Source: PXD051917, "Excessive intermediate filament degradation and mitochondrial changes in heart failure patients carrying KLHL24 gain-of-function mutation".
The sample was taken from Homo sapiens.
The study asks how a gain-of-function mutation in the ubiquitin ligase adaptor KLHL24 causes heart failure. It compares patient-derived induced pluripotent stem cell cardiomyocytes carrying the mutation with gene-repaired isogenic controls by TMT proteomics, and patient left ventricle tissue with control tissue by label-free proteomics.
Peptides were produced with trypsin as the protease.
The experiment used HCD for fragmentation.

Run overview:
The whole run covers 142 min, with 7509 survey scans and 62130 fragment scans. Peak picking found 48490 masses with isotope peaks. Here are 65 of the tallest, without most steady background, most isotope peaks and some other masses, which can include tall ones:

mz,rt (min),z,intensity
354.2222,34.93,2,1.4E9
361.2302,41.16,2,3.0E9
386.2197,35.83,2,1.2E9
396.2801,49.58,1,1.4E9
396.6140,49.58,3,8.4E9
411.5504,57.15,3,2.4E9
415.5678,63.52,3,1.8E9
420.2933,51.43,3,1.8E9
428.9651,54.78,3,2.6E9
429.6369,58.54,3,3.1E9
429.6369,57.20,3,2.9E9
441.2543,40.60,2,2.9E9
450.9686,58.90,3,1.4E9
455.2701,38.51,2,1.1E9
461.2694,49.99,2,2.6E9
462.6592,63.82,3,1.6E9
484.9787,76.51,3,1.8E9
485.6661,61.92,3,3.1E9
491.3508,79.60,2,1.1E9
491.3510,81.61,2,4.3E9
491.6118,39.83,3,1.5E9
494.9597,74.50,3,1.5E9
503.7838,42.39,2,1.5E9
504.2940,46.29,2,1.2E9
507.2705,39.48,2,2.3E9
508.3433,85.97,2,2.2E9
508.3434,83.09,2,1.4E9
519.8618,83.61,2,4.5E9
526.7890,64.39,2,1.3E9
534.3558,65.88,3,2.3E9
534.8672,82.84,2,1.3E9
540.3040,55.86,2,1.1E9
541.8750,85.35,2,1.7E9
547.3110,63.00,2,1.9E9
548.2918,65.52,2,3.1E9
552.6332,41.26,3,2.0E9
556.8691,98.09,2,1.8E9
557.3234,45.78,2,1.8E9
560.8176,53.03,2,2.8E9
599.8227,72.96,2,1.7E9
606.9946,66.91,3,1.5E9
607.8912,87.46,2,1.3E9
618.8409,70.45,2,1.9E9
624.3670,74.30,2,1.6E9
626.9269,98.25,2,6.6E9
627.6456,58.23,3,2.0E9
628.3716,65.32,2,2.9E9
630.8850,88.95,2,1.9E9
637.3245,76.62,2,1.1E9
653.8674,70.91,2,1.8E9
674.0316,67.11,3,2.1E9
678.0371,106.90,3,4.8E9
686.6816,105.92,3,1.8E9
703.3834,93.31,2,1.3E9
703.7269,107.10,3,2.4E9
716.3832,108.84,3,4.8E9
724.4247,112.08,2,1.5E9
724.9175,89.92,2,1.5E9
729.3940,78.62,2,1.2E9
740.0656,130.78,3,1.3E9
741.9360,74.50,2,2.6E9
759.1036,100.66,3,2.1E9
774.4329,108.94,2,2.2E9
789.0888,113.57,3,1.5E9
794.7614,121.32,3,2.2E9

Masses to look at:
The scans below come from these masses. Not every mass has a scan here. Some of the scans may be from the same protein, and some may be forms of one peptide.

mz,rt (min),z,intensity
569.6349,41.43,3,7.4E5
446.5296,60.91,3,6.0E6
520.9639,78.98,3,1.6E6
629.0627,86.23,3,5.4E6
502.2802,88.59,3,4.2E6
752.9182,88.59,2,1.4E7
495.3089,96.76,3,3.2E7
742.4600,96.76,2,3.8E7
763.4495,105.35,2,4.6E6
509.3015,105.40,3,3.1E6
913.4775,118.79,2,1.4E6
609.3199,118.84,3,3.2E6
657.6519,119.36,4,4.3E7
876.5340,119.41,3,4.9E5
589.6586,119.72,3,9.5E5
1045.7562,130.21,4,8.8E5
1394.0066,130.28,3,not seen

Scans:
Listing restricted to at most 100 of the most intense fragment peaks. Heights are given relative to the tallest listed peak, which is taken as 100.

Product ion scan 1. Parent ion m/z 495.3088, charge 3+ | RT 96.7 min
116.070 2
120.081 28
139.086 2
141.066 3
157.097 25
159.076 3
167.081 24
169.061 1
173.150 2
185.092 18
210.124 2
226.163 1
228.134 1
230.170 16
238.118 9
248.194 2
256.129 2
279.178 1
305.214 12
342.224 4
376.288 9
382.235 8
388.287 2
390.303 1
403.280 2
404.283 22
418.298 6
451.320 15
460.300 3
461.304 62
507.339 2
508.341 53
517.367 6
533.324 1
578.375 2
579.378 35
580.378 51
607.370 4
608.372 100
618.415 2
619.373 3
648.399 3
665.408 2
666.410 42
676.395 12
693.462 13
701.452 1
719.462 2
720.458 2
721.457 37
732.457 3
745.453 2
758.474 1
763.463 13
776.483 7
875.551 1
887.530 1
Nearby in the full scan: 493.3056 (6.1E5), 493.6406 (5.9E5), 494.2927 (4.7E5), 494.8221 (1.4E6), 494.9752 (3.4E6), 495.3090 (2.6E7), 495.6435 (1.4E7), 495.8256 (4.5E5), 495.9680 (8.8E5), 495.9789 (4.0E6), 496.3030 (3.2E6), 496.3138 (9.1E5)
Fragment matches:
- y(1)+ +K[TMTpro], 451.320
- y(1)++, 226.163
- y(2)+ +G, 508.341
- y(3)+ +A, 579.378
- y(4)+ +S, 666.410
- y(5)+ +P, 763.463
- y(5)++, 382.235
- b(1)+ +[TMTpro]-V, 404.283
- b(2)+ +G, 461.304
- b(3)+ +F, 608.372
- b(4)+ +L, 721.457
- y(4)-H2O+, 648.399
- y(5)-H2O+, 745.453
- b(6)-H2O+, 887.530
- a(1)+, 376.288
- a(3)+, 580.378
- a(4)+, 693.462
- int(SA-H2O), 141.066
- int(PS-CO), 157.097
- int(SA), 159.076
- int(PS-H2O), 167.081
- int(PS), 185.092
- int(PSA-H2O), 238.118
- int(PSA), 256.129
- Imm-F, 120.081
- cleaved tag, 305.214
Candidates, best first:
1) [TMTpro]-VGFLPSAGK[TMTpro] - confident
Protein: Acylamino-acid-releasing enzyme (APEH, P13798)

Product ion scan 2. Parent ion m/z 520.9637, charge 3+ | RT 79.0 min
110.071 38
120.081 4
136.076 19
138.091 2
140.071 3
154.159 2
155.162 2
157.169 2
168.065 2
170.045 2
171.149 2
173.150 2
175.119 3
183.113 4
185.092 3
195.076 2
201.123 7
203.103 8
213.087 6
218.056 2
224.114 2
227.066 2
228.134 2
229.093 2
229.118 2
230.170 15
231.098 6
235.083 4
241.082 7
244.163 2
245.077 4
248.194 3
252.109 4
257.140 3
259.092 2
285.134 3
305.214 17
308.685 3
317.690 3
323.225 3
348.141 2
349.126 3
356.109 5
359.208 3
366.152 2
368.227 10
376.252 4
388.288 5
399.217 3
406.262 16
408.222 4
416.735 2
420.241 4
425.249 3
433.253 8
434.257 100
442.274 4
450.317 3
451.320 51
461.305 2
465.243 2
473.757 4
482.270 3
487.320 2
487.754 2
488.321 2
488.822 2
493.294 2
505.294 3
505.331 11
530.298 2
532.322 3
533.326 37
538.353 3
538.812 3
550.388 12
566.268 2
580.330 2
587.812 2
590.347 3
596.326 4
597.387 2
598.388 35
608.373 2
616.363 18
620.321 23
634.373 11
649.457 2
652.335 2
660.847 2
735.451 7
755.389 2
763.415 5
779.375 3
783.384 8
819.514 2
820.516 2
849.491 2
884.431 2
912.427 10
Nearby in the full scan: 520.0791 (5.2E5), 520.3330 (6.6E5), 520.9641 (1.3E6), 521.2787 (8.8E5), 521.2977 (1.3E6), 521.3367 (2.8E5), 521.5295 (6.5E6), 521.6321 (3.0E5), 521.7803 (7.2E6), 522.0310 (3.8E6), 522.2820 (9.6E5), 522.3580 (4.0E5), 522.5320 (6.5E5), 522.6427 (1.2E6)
Fragment matches:
- y(1)+ +K[TMTpro], 451.320
- y(2)+ +V, 550.388
- y(3)+ +V, 649.457
- b(1)+ +[TMTpro]-A, 376.252
- b(2)+ +E, 505.294
- b(3)+ +D, 620.321
- b(4)+ +Y, 783.384
- b(5)+ +E, 912.427
- a(4)+, 755.389
- a(5)+, 884.431
- Imm-Y, 136.076
- cleaved tag, 305.214
Candidates, best first:
1) [TMTpro]-AEDYEVVK[TMTpro] - confident
Protein: Rho-associated protein kinase 1 (ROCK1, Q13464)
Apparently also in the isolation window: [TMTpro]-EVTEEDLNNHFK[TMTpro], 4+, precursor 521.53. Ions: b(2)+ 533.326, y(2)+ 598.388, b(3)+ 634.373, y(3)+ 735.451, b(4)+ 763.415, y(4)+ 849.491

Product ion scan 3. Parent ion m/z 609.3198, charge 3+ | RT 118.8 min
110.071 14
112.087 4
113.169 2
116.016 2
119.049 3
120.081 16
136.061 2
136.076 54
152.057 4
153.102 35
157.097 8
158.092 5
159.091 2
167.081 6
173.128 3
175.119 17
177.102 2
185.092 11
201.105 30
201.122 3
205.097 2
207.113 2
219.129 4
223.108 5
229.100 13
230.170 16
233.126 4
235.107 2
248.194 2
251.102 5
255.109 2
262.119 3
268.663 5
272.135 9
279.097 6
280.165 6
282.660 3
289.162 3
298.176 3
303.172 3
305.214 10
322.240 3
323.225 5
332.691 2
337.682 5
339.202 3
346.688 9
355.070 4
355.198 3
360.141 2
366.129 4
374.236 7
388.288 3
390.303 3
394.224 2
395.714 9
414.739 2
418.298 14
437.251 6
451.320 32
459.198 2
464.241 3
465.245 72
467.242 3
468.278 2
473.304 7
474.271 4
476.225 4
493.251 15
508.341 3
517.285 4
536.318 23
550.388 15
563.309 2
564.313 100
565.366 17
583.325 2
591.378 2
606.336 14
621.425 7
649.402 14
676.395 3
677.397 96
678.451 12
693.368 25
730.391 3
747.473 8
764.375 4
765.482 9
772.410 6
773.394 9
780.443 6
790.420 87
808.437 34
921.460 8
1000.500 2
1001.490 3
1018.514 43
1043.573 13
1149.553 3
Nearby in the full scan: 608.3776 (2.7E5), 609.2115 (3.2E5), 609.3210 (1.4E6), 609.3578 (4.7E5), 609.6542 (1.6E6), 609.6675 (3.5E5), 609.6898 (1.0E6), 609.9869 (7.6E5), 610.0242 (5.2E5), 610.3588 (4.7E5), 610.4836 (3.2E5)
Fragment matches:
- y(1)+ +R, 175.119
- y(2)+ +N, 289.162
- y(4)+ +GF, 493.251
- y(5)+ +L, 606.336
- y(6)+ +S, 693.368
- y(7)+ +P, 790.420
- y(7)++, 395.714
- y(8)+ +M, 921.460
- y(9)+ +P, 1018.514
- y(10)+ +M, 1149.553
- b(1)+ +[TMTpro]-C[Carbamidomethyl], 465.245
- b(2)+ +V, 564.313
- b(3)+ +L, 677.397
- b(4)+ +M, 808.437
- y(1)-NH3+, 158.092
- y(2)-NH3+, 272.135
- y(4)-NH3+, 476.225
- y(7)-H2O+, 772.410
- y(7)-NH3+, 773.394
- y(9)-H2O+, 1000.500
- y(9)-NH3+, 1001.490
- a(1)+, 437.251
- a(2)+, 536.318
- a(3)+, 649.402
- a(4)+, 780.443
- int(PS-CO), 157.097
- int(PS-H2O), 167.081
- int(SL-CO), 173.128
- int(GF-CO), 177.102
- int(PS), 185.092
- int(MP-CO), 201.105
- int(SL), 201.122
- int(GF), 205.097
- int(MP), 229.100
- int(FN), 262.119
- int(PSL-H2O), 280.165
- int(PSL), 298.176
- int(PSLG), 355.198
- int(MPM), 360.141
- Imm-R-NH3, 112.087
- Imm-F, 120.081
- cleaved tag, 305.214
Candidates, best first:
1) [TMTpro]-C[Carbamidomethyl]VLMPMPSLGFNR - confident
Protein: Protein YIPF4 (YIPF4, Q9BSR8)
Apparently also in the isolation window: [TMTpro]-LFLSYDYAVK[TMTpro], 3+, precursor 609.69. Ions: y(1)+ 451.320, y(2)+ 550.388, b(2)+ 565.366, y(3)+ 621.425, b(3)+ 678.451, b(4)+ 765.482, b(6)+ 1043.573

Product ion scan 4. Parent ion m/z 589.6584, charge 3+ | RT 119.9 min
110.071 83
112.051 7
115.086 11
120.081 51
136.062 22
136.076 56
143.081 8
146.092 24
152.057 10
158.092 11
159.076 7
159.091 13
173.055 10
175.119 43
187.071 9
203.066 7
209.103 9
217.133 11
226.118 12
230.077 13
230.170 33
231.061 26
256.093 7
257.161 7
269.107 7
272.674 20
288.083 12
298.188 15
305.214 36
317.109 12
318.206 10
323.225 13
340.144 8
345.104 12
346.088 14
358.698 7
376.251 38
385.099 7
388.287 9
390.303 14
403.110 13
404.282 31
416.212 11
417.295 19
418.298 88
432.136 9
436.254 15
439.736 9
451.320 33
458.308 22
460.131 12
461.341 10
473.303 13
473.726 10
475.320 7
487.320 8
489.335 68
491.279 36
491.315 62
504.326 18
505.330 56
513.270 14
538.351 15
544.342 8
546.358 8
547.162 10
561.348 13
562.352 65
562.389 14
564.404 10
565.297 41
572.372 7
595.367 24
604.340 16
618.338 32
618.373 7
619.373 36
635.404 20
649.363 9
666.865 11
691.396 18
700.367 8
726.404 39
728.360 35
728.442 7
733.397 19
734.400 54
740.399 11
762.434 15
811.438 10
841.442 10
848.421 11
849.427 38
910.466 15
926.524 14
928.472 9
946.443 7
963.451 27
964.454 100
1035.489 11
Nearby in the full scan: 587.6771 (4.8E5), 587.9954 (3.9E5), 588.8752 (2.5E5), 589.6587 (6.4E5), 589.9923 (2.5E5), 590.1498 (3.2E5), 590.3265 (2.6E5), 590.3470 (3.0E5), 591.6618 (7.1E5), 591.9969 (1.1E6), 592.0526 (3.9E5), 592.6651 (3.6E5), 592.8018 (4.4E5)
Fragment matches:
- y(1)+ +R, 175.119
- y(4)+ +AIV, 458.308
- y(5)+ +H, 595.367
- y(5)++, 298.188
- y(6)+ +M, 726.404
- y(8)+ +SL, 926.524
- b(1)+ +[TMTpro]-M, 436.254
- b(2)+ +E, 565.297
- b(3)+ +Y, 728.360
- b(4)+ +L, 841.442
- b(5)+ +S, 928.472
- y(1)-NH3+, 158.092
- y(2)-NH3+, 257.161
- b(5)-H2O+, 910.466
- a(3)+, 700.367
- int(MHA), 340.144
- Imm-H, 110.071
- Imm-Y, 136.076
- cleaved tag, 305.214
Candidates, best first:
1) [TMTpro]-MEYLSLMHAIVR - confident
Protein: NCK-interacting protein with SH3 domain (NCKIPSD, Q9NZQ3)

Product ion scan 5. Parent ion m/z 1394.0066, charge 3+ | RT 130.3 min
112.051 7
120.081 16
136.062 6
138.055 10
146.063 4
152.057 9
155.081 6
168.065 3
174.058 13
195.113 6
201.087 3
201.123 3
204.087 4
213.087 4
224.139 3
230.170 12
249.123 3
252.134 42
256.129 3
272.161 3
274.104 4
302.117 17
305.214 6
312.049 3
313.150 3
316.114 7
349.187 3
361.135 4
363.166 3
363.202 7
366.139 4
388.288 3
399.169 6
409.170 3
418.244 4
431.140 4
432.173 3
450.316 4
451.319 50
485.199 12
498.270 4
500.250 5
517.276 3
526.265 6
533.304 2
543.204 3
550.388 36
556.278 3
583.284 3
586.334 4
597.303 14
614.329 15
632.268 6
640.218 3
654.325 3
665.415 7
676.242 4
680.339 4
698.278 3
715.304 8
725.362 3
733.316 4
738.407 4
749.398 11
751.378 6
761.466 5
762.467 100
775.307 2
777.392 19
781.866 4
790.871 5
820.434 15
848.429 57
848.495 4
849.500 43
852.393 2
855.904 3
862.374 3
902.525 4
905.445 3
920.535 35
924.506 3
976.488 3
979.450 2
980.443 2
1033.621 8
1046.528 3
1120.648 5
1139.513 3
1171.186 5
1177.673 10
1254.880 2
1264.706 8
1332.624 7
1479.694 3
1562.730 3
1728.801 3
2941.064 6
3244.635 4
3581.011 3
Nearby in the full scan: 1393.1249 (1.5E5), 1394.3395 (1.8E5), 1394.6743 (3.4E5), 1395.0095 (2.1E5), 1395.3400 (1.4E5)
Fragment matches:
- y(1)+ +K[TMTpro], 451.319
- y(2)+ +V, 550.388
- y(3)+ +D, 665.415
- y(4)+ +P, 762.467
- y(5)+ +S, 849.500
- y(6)+ +A, 920.535
- y(7)+ +I, 1033.621
- y(8)+ +S, 1120.648
- y(9)+ +G, 1177.673
- y(10)+ +S, 1264.706
- b(1)+ +[Acetyl]-M, 174.058
- b(2)+ +Q, 302.117
- b(3)+ +P, 399.169
- y(6)-H2O+, 902.525
- a(1)+, 146.063
- int(PG), 155.081
- int(PP), 195.113
- int(AE), 201.087
- int(LS), 201.123
- int(PD), 213.087
- int(FT), 249.123
- int(PPG), 252.134
- int(ASP), 256.129
- int(SIA), 272.161
- int(SAD), 274.104
- int(PTN), 313.150
- int(DAE), 316.114
- int(PPGP), 349.187
- int(SSAD), 361.135
- int(PPPA), 363.202
- int(DAED), 431.140
- int(PTNGD), 485.199
- int(PPAYA), 500.250
- int(PGPPPA), 517.276
- int(PPPAY), 526.265
- int(PPPAYA), 597.303
- int(PTNGDF), 632.268
- Imm-F, 120.081
- cleaved tag, 305.214
Candidates, best first:
1) [Acetyl]-MQPPGPPPAYAPTNGDFTFVSSADAEDLSGSIASPDVK[TMTpro] - fairly confident
Protein: Protein YIPF4 (YIPF4, Q9BSR8)

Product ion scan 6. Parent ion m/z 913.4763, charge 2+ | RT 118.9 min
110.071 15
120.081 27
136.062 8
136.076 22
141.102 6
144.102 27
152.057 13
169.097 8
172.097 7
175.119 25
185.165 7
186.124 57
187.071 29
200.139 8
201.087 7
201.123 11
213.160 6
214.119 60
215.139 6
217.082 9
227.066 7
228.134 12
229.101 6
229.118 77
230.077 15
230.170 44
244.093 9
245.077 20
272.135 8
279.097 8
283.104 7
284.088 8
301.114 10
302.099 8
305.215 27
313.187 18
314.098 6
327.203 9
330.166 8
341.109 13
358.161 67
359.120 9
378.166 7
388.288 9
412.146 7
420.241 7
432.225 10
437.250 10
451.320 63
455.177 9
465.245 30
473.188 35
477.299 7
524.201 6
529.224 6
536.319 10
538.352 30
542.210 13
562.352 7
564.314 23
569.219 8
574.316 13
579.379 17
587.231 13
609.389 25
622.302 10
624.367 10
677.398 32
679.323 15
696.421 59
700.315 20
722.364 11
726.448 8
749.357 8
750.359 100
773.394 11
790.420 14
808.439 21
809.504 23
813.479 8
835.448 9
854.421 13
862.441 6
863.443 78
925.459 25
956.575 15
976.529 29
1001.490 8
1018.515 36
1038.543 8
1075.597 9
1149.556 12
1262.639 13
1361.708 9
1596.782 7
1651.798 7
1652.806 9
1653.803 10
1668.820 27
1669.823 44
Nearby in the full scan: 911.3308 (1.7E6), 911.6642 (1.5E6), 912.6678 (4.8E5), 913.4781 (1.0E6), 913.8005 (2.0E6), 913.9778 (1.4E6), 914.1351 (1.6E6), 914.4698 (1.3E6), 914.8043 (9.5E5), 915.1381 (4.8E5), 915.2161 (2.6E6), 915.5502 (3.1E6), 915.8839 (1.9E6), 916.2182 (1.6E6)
Same neutral mass as scan 3, at another charge and at about the same time. The peaks in common include that scan's b(1)+, b(2)+, b(3)+, b(4)+, y(1)+, y(7)+, y(9)+ and y(10)+.
Fragment matches:
- y(1)+ +R, 175.119
- y(7)+, 790.420
- y(9)+ +PM, 1018.515
- y(10)+ +M, 1149.556
- y(11)+ +L, 1262.639
- y(12)+ +V, 1361.708
- b(1)+ +[TMTpro]-C[Carbamidomethyl], 465.245
- b(2)+ +V, 564.314
- b(3)+ +L, 677.398
- b(4)+ +M, 808.439
- y(2)-NH3+, 272.135
- y(7)-NH3+, 773.394
- y(9)-NH3+, 1001.490
- a(1)+, 437.250
- a(2)+, 536.319
- Imm-F, 120.081
- cleaved tag, 305.215
Candidates, best first:
1) [TMTpro]-C[Carbamidomethyl]VLMPMPSLGFNR - confident
Protein: Protein YIPF4 (YIPF4, Q9BSR8)
Apparently also in the isolation window: [TMTpro]-TAFDDAIAELDTLNEDSYK[TMTpro], 3+, precursor 913.80. Ions: y(1)+ 451.320, b(2)+ 477.299, b(3)+ 624.367, b(5)+ 854.421, b(6)+ 925.459, b(7)+ 1038.543

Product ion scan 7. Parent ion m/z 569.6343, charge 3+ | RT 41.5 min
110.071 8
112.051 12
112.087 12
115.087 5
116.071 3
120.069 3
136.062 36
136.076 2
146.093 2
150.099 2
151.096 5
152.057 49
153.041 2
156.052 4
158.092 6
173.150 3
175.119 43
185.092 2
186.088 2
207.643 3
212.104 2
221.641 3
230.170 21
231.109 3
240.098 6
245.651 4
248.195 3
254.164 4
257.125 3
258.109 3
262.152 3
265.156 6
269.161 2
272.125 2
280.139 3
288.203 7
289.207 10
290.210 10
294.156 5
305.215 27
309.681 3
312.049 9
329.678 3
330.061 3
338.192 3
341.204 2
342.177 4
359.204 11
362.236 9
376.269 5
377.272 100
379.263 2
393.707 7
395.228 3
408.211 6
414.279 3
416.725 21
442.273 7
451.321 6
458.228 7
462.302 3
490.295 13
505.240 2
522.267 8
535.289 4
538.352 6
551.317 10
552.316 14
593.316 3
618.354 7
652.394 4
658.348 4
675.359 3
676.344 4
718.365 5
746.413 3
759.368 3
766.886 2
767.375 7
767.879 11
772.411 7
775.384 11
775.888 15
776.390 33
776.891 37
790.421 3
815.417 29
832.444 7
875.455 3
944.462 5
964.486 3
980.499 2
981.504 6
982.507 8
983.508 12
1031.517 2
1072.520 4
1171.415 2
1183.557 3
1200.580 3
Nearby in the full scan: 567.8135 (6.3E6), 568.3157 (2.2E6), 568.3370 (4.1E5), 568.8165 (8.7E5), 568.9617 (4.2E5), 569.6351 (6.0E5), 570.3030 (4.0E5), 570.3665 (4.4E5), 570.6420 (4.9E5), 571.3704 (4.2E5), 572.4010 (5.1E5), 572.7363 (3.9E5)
Fragment matches:
- y(1)+ +R, 175.119
- y(2)+ +S, 262.152
- y(3)+ +P, 359.204
- y(4)+ +Y, 522.267
- y(7)+ +PGR, 832.444
- y(7)++, 416.725
- b(1)+ +[TMTpro]-G, 362.236
- b(2)+ +Q, 490.295
- b(3)+ +Q, 618.354
- b(4)+ +Q, 746.413
- b(5)+ +E, 875.455
- b(8)++ +PGR, 593.316
- b(11)++ +YPS, 766.886
- y(1)-NH3+, 158.092
- y(3)-NH3+, 342.177
- y(4)-NH3+, 505.240
- y(6)-NH3+, 718.365
- y(7)-NH3+, 815.417
- y(7)-NH3++, 408.211
- y(8)-NH3+, 944.462
- y(9)-NH3+, 1072.520
- y(10)-NH3+, 1200.580
- a(2)+, 462.302
- Imm-R-NH3, 112.087
- Imm-Y, 136.076
- cleaved tag, 305.215
Candidates, best first:
1) [TMTpro]-GQQQEPGRYPSR - confident
Protein: Bromodomain adjacent to zinc finger domain protein 1A (BAZ1A, Q9NRL2)

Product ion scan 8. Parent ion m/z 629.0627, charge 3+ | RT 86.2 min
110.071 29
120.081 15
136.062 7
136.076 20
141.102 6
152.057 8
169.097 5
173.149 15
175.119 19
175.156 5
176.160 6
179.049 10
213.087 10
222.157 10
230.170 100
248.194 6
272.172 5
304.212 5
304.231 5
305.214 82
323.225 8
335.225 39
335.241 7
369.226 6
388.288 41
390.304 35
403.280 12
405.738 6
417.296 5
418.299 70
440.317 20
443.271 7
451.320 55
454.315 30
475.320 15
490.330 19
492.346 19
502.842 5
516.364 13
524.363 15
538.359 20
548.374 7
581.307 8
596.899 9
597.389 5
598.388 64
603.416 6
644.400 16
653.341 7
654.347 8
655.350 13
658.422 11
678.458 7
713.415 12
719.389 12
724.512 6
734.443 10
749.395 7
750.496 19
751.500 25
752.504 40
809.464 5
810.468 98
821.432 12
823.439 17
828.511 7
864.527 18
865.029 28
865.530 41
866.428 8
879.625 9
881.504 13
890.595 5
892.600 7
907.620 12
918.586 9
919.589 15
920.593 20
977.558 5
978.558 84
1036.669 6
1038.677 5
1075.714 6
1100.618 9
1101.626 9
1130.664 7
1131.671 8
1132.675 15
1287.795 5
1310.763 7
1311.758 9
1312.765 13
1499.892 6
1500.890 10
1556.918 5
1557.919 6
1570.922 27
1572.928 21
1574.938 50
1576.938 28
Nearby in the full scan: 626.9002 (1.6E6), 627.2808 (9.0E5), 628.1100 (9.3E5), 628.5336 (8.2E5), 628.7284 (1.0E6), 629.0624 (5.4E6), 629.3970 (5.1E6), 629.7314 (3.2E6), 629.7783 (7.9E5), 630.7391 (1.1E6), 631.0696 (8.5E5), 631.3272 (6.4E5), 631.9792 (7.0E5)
Fragment matches:
- y(1)+ +K[TMTpro], 451.320
- y(2)+ +F, 598.388
- y(3)+ +D, 713.415
- y(4)+ +P, 810.468
- y(4)++, 405.738
- y(5)+ +A, 881.504
- y(6)+ +P, 978.558
- y(8)++ +GK[TMTpro], 734.443
- b(1)+ +[TMTpro]-I, 418.299
- b(2)+ +G, 475.320
- b(3)+ +K[TMTpro], 907.620
- b(3)++, 454.315
- b(4)++ +P, 502.842
- b(5)+ +A, 1075.714
- b(5)++, 538.359
- b(7)+ +PD, 1287.795
- b(7)++, 644.400
- b(3)-NH3+, 890.595
- a(1)+, 390.304
- a(3)+, 879.625
- int(GK[TMTpro]PA), 658.422
- Imm-F, 120.081
- cleaved tag, 305.214
Candidates, best first:
1) [TMTpro]-IGK[TMTpro]PAPDFK[TMTpro] - confident
Protein: Peroxiredoxin-2 (PRDX2, P32119)

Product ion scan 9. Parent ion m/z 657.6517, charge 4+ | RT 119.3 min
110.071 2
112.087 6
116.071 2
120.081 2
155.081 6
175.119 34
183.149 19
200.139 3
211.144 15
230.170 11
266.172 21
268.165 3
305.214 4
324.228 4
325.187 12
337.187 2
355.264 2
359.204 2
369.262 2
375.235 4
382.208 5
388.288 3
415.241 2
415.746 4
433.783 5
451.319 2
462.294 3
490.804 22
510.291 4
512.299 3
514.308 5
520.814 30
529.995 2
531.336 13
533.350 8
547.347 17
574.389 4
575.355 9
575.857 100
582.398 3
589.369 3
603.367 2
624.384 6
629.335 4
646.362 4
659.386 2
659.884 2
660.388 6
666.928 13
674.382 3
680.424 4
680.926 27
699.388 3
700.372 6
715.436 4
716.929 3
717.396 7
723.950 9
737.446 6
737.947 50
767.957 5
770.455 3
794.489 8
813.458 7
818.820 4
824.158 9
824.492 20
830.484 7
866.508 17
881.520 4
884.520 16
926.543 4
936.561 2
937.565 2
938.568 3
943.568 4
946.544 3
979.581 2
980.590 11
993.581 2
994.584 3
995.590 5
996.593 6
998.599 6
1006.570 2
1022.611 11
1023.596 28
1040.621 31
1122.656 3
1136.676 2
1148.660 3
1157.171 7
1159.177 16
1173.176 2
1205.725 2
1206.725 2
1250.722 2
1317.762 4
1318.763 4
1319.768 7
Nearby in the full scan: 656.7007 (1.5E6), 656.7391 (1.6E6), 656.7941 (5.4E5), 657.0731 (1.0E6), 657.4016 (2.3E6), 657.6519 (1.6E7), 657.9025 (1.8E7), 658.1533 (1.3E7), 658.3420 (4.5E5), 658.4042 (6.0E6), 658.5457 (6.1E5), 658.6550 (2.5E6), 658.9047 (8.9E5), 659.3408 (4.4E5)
Fragment matches:
- y(1)+ +R, 175.119
- y(4)+ +VTR, 531.336
- y(4)++, 266.172
- y(5)+ +D, 646.362
- y(6)+ +A, 717.396
- y(6)++, 359.204
- y(7)+ +L, 830.484
- y(7)++, 415.746
- y(8)+ +L, 943.568
- y(9)+ +P, 1040.621
- y(9)++, 520.814
- y(14)++, 767.957
- y(15)++ +L, 824.492
- y(17)++ +GG, 881.520
- b(1)++ +[TMTpro]-K[TMTpro], 369.262
- b(2)++ +E, 433.783
- b(3)++ +G, 462.294
- b(4)++ +G, 490.804
- b(5)++ +L, 547.347
- b(6)++ +G, 575.857
- b(7)++ +P, 624.384
- b(8)++ +L, 680.926
- b(9)++ +N, 737.947
- b(10)++ +I, 794.489
- y(3)-NH3+, 415.241
- y(4)-NH3+, 514.308
- y(5)-NH3+, 629.335
- y(6)-H2O+, 699.388
- y(6)-NH3+, 700.372
- y(7)-NH3+, 813.458
- y(8)-NH3+, 926.543
- y(9)-H2O+, 1022.611
- y(9)-NH3+, 1023.596
- y(10)-NH3+, 1136.676
- y(11)-NH3+, 1250.722
- int(GP), 155.081
- int(PL-CO), 183.149
- int(PL), 211.144
- int(LGP), 268.165
- int(IPL), 324.228
- int(PLN), 325.187
- int(GPLN), 382.208
- int(PLLAD), 510.291
- Imm-R-NH3, 112.087
- cleaved tag, 305.214
Candidates, best first:
1) [TMTpro]-K[TMTpro]EGGLGPLNIPLLADVTRR - confident
Protein: Peroxiredoxin-2 (PRDX2, P32119)

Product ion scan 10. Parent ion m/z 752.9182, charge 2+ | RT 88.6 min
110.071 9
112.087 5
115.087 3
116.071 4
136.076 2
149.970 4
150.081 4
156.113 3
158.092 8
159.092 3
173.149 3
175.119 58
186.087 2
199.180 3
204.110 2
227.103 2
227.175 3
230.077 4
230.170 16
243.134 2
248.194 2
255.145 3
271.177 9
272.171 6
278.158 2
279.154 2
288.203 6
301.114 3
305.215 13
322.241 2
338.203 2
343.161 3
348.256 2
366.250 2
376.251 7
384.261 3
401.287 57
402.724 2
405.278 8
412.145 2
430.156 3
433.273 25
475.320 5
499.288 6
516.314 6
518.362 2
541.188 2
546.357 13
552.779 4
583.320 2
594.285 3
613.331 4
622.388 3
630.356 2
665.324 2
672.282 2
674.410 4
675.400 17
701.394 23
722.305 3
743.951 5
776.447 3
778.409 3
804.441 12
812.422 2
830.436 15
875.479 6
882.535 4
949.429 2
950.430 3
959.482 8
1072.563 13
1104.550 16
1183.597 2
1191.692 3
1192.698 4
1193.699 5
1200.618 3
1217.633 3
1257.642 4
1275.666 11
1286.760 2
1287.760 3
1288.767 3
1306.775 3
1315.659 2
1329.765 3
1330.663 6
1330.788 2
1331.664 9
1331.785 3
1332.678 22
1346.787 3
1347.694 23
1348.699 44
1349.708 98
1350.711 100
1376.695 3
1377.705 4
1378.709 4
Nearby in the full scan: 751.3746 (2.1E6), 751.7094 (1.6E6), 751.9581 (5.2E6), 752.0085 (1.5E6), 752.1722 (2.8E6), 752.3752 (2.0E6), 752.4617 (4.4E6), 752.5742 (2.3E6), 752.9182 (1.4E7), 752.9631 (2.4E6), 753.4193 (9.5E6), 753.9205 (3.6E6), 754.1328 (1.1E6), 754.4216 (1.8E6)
Fragment matches:
- y(1)+ +R, 175.119
- y(2)+ +L, 288.203
- y(3)+ +L, 401.287
- y(4)+ +D, 516.314
- y(5)+ +N, 630.356
- y(6)+ +A, 701.394
- y(7)+ +E, 830.436
- y(8)+ +E, 959.482
- y(9)+ +L, 1072.563
- b(1)+ +[TMTpro]-Q, 433.273
- b(2)+ +L, 546.357
- b(3)+ +E, 675.400
- b(4)+ +E, 804.441
- b(5)+ +A, 875.479
- b(7)+ +ND, 1104.550
- b(8)+ +L, 1217.633
- y(1)-NH3+, 158.092
- y(2)-NH3+, 271.177
- y(3)-NH3+, 384.261
- y(4)-NH3+, 499.288
- y(5)-NH3+, 613.331
- y(7)-H2O+, 812.422
- a(1)+, 405.278
- a(2)+, 518.362
- a(4)+, 776.447
- int(AND), 301.114
- int(NDL), 343.161
- int(EAND), 430.156
- Imm-R-NH3, 112.087
- cleaved tag, 305.215
Candidates, best first:
1) [TMTpro]-QLEEANDLLR - confident
Protein: Rho-associated protein kinase 1 (ROCK1, Q13464)

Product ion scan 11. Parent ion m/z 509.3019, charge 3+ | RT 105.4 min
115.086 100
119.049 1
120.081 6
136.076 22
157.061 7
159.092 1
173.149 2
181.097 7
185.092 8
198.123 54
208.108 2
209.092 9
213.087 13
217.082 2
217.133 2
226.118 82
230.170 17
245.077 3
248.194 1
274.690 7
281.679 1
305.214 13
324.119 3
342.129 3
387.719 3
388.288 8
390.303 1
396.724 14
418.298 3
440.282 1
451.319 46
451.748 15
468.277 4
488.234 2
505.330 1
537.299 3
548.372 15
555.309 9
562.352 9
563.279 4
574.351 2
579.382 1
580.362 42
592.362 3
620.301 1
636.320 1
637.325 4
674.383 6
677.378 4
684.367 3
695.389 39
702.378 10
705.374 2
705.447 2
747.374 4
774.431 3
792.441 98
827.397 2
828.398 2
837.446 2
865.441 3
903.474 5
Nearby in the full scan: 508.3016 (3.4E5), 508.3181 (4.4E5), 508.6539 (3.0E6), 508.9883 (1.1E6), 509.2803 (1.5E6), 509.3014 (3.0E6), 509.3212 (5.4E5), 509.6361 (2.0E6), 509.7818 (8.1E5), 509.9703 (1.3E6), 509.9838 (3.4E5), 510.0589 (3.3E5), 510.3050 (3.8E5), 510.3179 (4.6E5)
Fragment matches:
- y(1)+ +K[TMTpro], 451.319
- y(2)+ +P, 548.372
- y(2)++, 274.690
- b(1)+ +[TMTpro]-Y, 468.277
- b(2)+ +S, 555.309
- b(3)+ +F, 702.378
- b(4)+ +Y, 865.441
- b(2)-H2O+, 537.299
- b(3)-H2O+, 684.367
- a(1)+, 440.282
- a(3)+, 674.383
- a(4)+, 837.446
- Imm-F, 120.081
- Imm-Y, 136.076
- cleaved tag, 305.214
Candidates, best first:
1) [TMTpro]-YSFYLPK[TMTpro] - confident
Protein: A disintegrin and metalloproteinase with thrombospondin motifs 15 (ADAMTS15, Q8TE58)

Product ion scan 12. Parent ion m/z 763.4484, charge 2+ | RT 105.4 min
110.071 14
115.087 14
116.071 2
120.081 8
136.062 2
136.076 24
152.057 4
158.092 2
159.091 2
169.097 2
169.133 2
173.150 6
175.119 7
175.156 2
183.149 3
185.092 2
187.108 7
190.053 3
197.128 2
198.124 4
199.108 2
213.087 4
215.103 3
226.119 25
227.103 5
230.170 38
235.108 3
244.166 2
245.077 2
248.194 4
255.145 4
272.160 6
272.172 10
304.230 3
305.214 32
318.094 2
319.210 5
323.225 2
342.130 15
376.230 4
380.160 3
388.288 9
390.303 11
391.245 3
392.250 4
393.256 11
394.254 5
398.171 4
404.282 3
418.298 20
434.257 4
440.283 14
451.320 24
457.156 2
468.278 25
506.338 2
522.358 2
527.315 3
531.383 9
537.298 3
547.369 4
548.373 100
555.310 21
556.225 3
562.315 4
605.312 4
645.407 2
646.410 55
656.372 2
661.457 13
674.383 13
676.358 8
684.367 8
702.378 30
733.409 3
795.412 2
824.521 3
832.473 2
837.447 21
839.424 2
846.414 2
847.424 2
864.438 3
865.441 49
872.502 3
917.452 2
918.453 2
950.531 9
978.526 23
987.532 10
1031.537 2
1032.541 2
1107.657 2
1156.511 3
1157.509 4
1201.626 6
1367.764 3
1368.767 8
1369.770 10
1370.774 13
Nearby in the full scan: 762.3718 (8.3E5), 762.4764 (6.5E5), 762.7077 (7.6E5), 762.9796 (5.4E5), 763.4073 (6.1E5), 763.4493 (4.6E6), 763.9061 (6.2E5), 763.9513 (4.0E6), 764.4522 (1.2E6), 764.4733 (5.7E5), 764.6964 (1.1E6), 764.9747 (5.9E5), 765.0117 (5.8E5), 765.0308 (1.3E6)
The same neutral mass as scan 11, in a different charge state and at about the same time. Recurring here: scan 11's b(1)+, b(2)+, b(3)+, b(4)+, y(1)+ and y(2)+.
Fragment matches:
- y(1)+ +K[TMTpro], 451.320
- y(2)+ +P, 548.373
- y(3)+ +L, 661.457
- y(4)+ +Y, 824.521
- b(1)+ +[TMTpro]-Y, 468.278
- b(2)+ +S, 555.310
- b(3)+ +F, 702.378
- b(4)+ +Y, 865.441
- b(5)+ +L, 978.526
- b(2)-H2O+, 537.298
- b(3)-H2O+, 684.367
- b(4)-H2O+, 847.424
- a(1)+, 440.283
- a(2)+, 527.315
- a(3)+, 674.383
- a(4)+, 837.447
- a(5)+, 950.531
- int(SF), 235.108
- int(SFY-H2O), 380.160
- int(SFY), 398.171
- Imm-F, 120.081
- Imm-Y, 136.076
- cleaved tag, 305.214
Candidates, best first:
1) [TMTpro]-YSFYLPK[TMTpro] - confident
Protein: A disintegrin and metalloproteinase with thrombospondin motifs 15 (ADAMTS15, Q8TE58)
Apparently also in the isolation window: [TMTpro]-EQNYSDDVLANMISEPR, 3+, precursor 762.37. Ions: y(1)+ 175.119, y(2)+ 272.172, b(2)+ 562.315, b(3)+ 676.358, b(4)+ 839.424, y(7)+ 846.414, y(8)+ 917.452, b(7)+ 1156.511

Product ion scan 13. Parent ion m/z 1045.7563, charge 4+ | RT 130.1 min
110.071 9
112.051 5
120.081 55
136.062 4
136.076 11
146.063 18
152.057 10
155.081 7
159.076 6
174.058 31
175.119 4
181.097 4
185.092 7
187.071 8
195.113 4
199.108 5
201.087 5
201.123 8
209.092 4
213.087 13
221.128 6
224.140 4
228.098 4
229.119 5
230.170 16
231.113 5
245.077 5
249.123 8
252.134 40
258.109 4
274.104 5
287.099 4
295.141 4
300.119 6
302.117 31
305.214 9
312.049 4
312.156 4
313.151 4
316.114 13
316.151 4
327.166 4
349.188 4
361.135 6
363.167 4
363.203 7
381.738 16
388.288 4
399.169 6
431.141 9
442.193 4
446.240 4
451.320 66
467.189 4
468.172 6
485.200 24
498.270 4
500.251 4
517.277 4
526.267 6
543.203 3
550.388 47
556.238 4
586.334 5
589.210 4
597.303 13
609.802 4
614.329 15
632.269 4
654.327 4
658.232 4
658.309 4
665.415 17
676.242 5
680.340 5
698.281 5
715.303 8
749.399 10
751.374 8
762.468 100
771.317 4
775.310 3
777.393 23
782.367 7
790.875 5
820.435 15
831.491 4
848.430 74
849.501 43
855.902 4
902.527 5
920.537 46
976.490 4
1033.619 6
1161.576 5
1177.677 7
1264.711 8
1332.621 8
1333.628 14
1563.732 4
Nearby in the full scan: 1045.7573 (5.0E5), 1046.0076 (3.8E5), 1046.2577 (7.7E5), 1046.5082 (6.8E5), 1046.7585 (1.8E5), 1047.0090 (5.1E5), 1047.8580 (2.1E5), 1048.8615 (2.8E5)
The same neutral mass as scan 5, at another charge and at about the same time. The peaks in common include that scan's y(2)+, y(3)+, y(4)+, y(5)+, y(6)+, y(7)+, y(9)+ and y(10)+.
Fragment matches:
- y(1)+ +K[TMTpro], 451.320
- y(2)+ +V, 550.388
- y(3)+ +D, 665.415
- y(4)+ +P, 762.468
- y(4)++, 381.738
- y(5)+ +S, 849.501
- y(6)+ +A, 920.537
- y(7)+ +I, 1033.619
- y(9)+ +GS, 1177.677
- y(10)+ +S, 1264.711
- b(1)+ +[Acetyl]-M, 174.058
- b(2)+ +Q, 302.117
- b(3)+ +P, 399.169
- y(5)-H2O+, 831.491
- y(6)-H2O+, 902.527
- a(1)+, 146.063
- int(PG), 155.081
- int(SA), 159.076
- int(PT-H2O), 181.097
- int(SP), 185.092
- int(AD), 187.071
- int(PP), 195.113
- int(PT), 199.108
- int(AE), 201.087
- int(LS), 201.123
- int(PD), 213.087
- int(FT-CO), 221.128
- int(DL), 229.119
- int(FT-H2O), 231.113
- int(ED), 245.077
- int(FT), 249.123
- int(PPG), 252.134
- int(ADA), 258.109
- int(SAD), 274.104
- int(NGD), 287.099
- int(PTN-H2O), 295.141
- int(SPD), 300.119
- int(PDV), 312.156
- int(PTN), 313.151
- int(DAE), 316.114
- int(DLS), 316.151
- int(PPGP), 349.188
- int(SSAD), 361.135
- int(PPPA), 363.203
- int(DAED), 431.141
- int(PPGPP), 446.240
- int(PTNGD), 485.200
- int(PPAYA), 500.251
- int(PGPPPA), 517.277
- int(PPPAY), 526.267
- int(PPPAYA), 597.303
- int(PTNGDF), 632.269
- Imm-F, 120.081
- Imm-Y, 136.076
- cleaved tag, 305.214
Candidates, best first:
1) [Acetyl]-MQPPGPPPAYAPTNGDFTFVSSADAEDLSGSIASPDVK[TMTpro] - fairly confident
Protein: Protein YIPF4 (YIPF4, Q9BSR8)

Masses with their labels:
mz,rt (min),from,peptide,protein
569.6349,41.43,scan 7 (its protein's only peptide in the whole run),[TMTpro]-GQQQEPGRYPSR,BAZ1A (rests on one peptide)
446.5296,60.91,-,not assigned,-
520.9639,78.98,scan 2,[TMTpro]-AEDYEVVK[TMTpro],ROCK1
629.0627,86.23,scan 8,[TMTpro]-IGK[TMTpro]PAPDFK[TMTpro],PRDX2
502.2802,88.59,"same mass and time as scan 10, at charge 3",[TMTpro]-QLEEANDLLR,ROCK1
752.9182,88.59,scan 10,[TMTpro]-QLEEANDLLR,ROCK1
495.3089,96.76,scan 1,[TMTpro]-VGFLPSAGK[TMTpro],APEH
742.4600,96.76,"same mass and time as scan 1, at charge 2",[TMTpro]-VGFLPSAGK[TMTpro],APEH
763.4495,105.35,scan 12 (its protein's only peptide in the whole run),[TMTpro]-YSFYLPK[TMTpro],ADAMTS15 (rests on one peptide)
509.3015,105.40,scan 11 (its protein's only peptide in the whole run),[TMTpro]-YSFYLPK[TMTpro],ADAMTS15 (rests on one peptide)
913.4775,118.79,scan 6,[TMTpro]-C[Carbamidomethyl]VLMPMPSLGFNR,YIPF4
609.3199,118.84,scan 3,[TMTpro]-C[Carbamidomethyl]VLMPMPSLGFNR,YIPF4
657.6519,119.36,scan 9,[TMTpro]-K[TMTpro]EGGLGPLNIPLLADVTRR,PRDX2
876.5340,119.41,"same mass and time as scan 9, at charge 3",[TMTpro]-K[TMTpro]EGGLGPLNIPLLADVTRR,PRDX2
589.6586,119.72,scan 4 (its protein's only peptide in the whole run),[TMTpro]-MEYLSLMHAIVR,NCKIPSD (rests on one peptide)
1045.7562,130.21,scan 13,[Acetyl]-MQPPGPPPAYAPTNGDFTFVSSADAEDLSGSIASPDVK[TMTpro],YIPF4
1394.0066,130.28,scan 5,[Acetyl]-MQPPGPPPAYAPTNGDFTFVSSADAEDLSGSIASPDVK[TMTpro],YIPF4

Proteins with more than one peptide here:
- Scans 2 and 10: 2 peptides of Rho-associated protein kinase 1 (ROCK1, Q13464). These scans cover residues 73-80 and 546-555 of its 1354 residues.
- Scans 3, 5, 6 and 13: 2 peptides of Protein YIPF4 (YIPF4, Q9BSR8). These scans cover residues 1-38 and 94-106 of its 244 residues.
- Scans 8 and 9: 2 peptides of Peroxiredoxin-2 (PRDX2, P32119). These scans cover residues 8-16 and 92-110 of its 198 residues.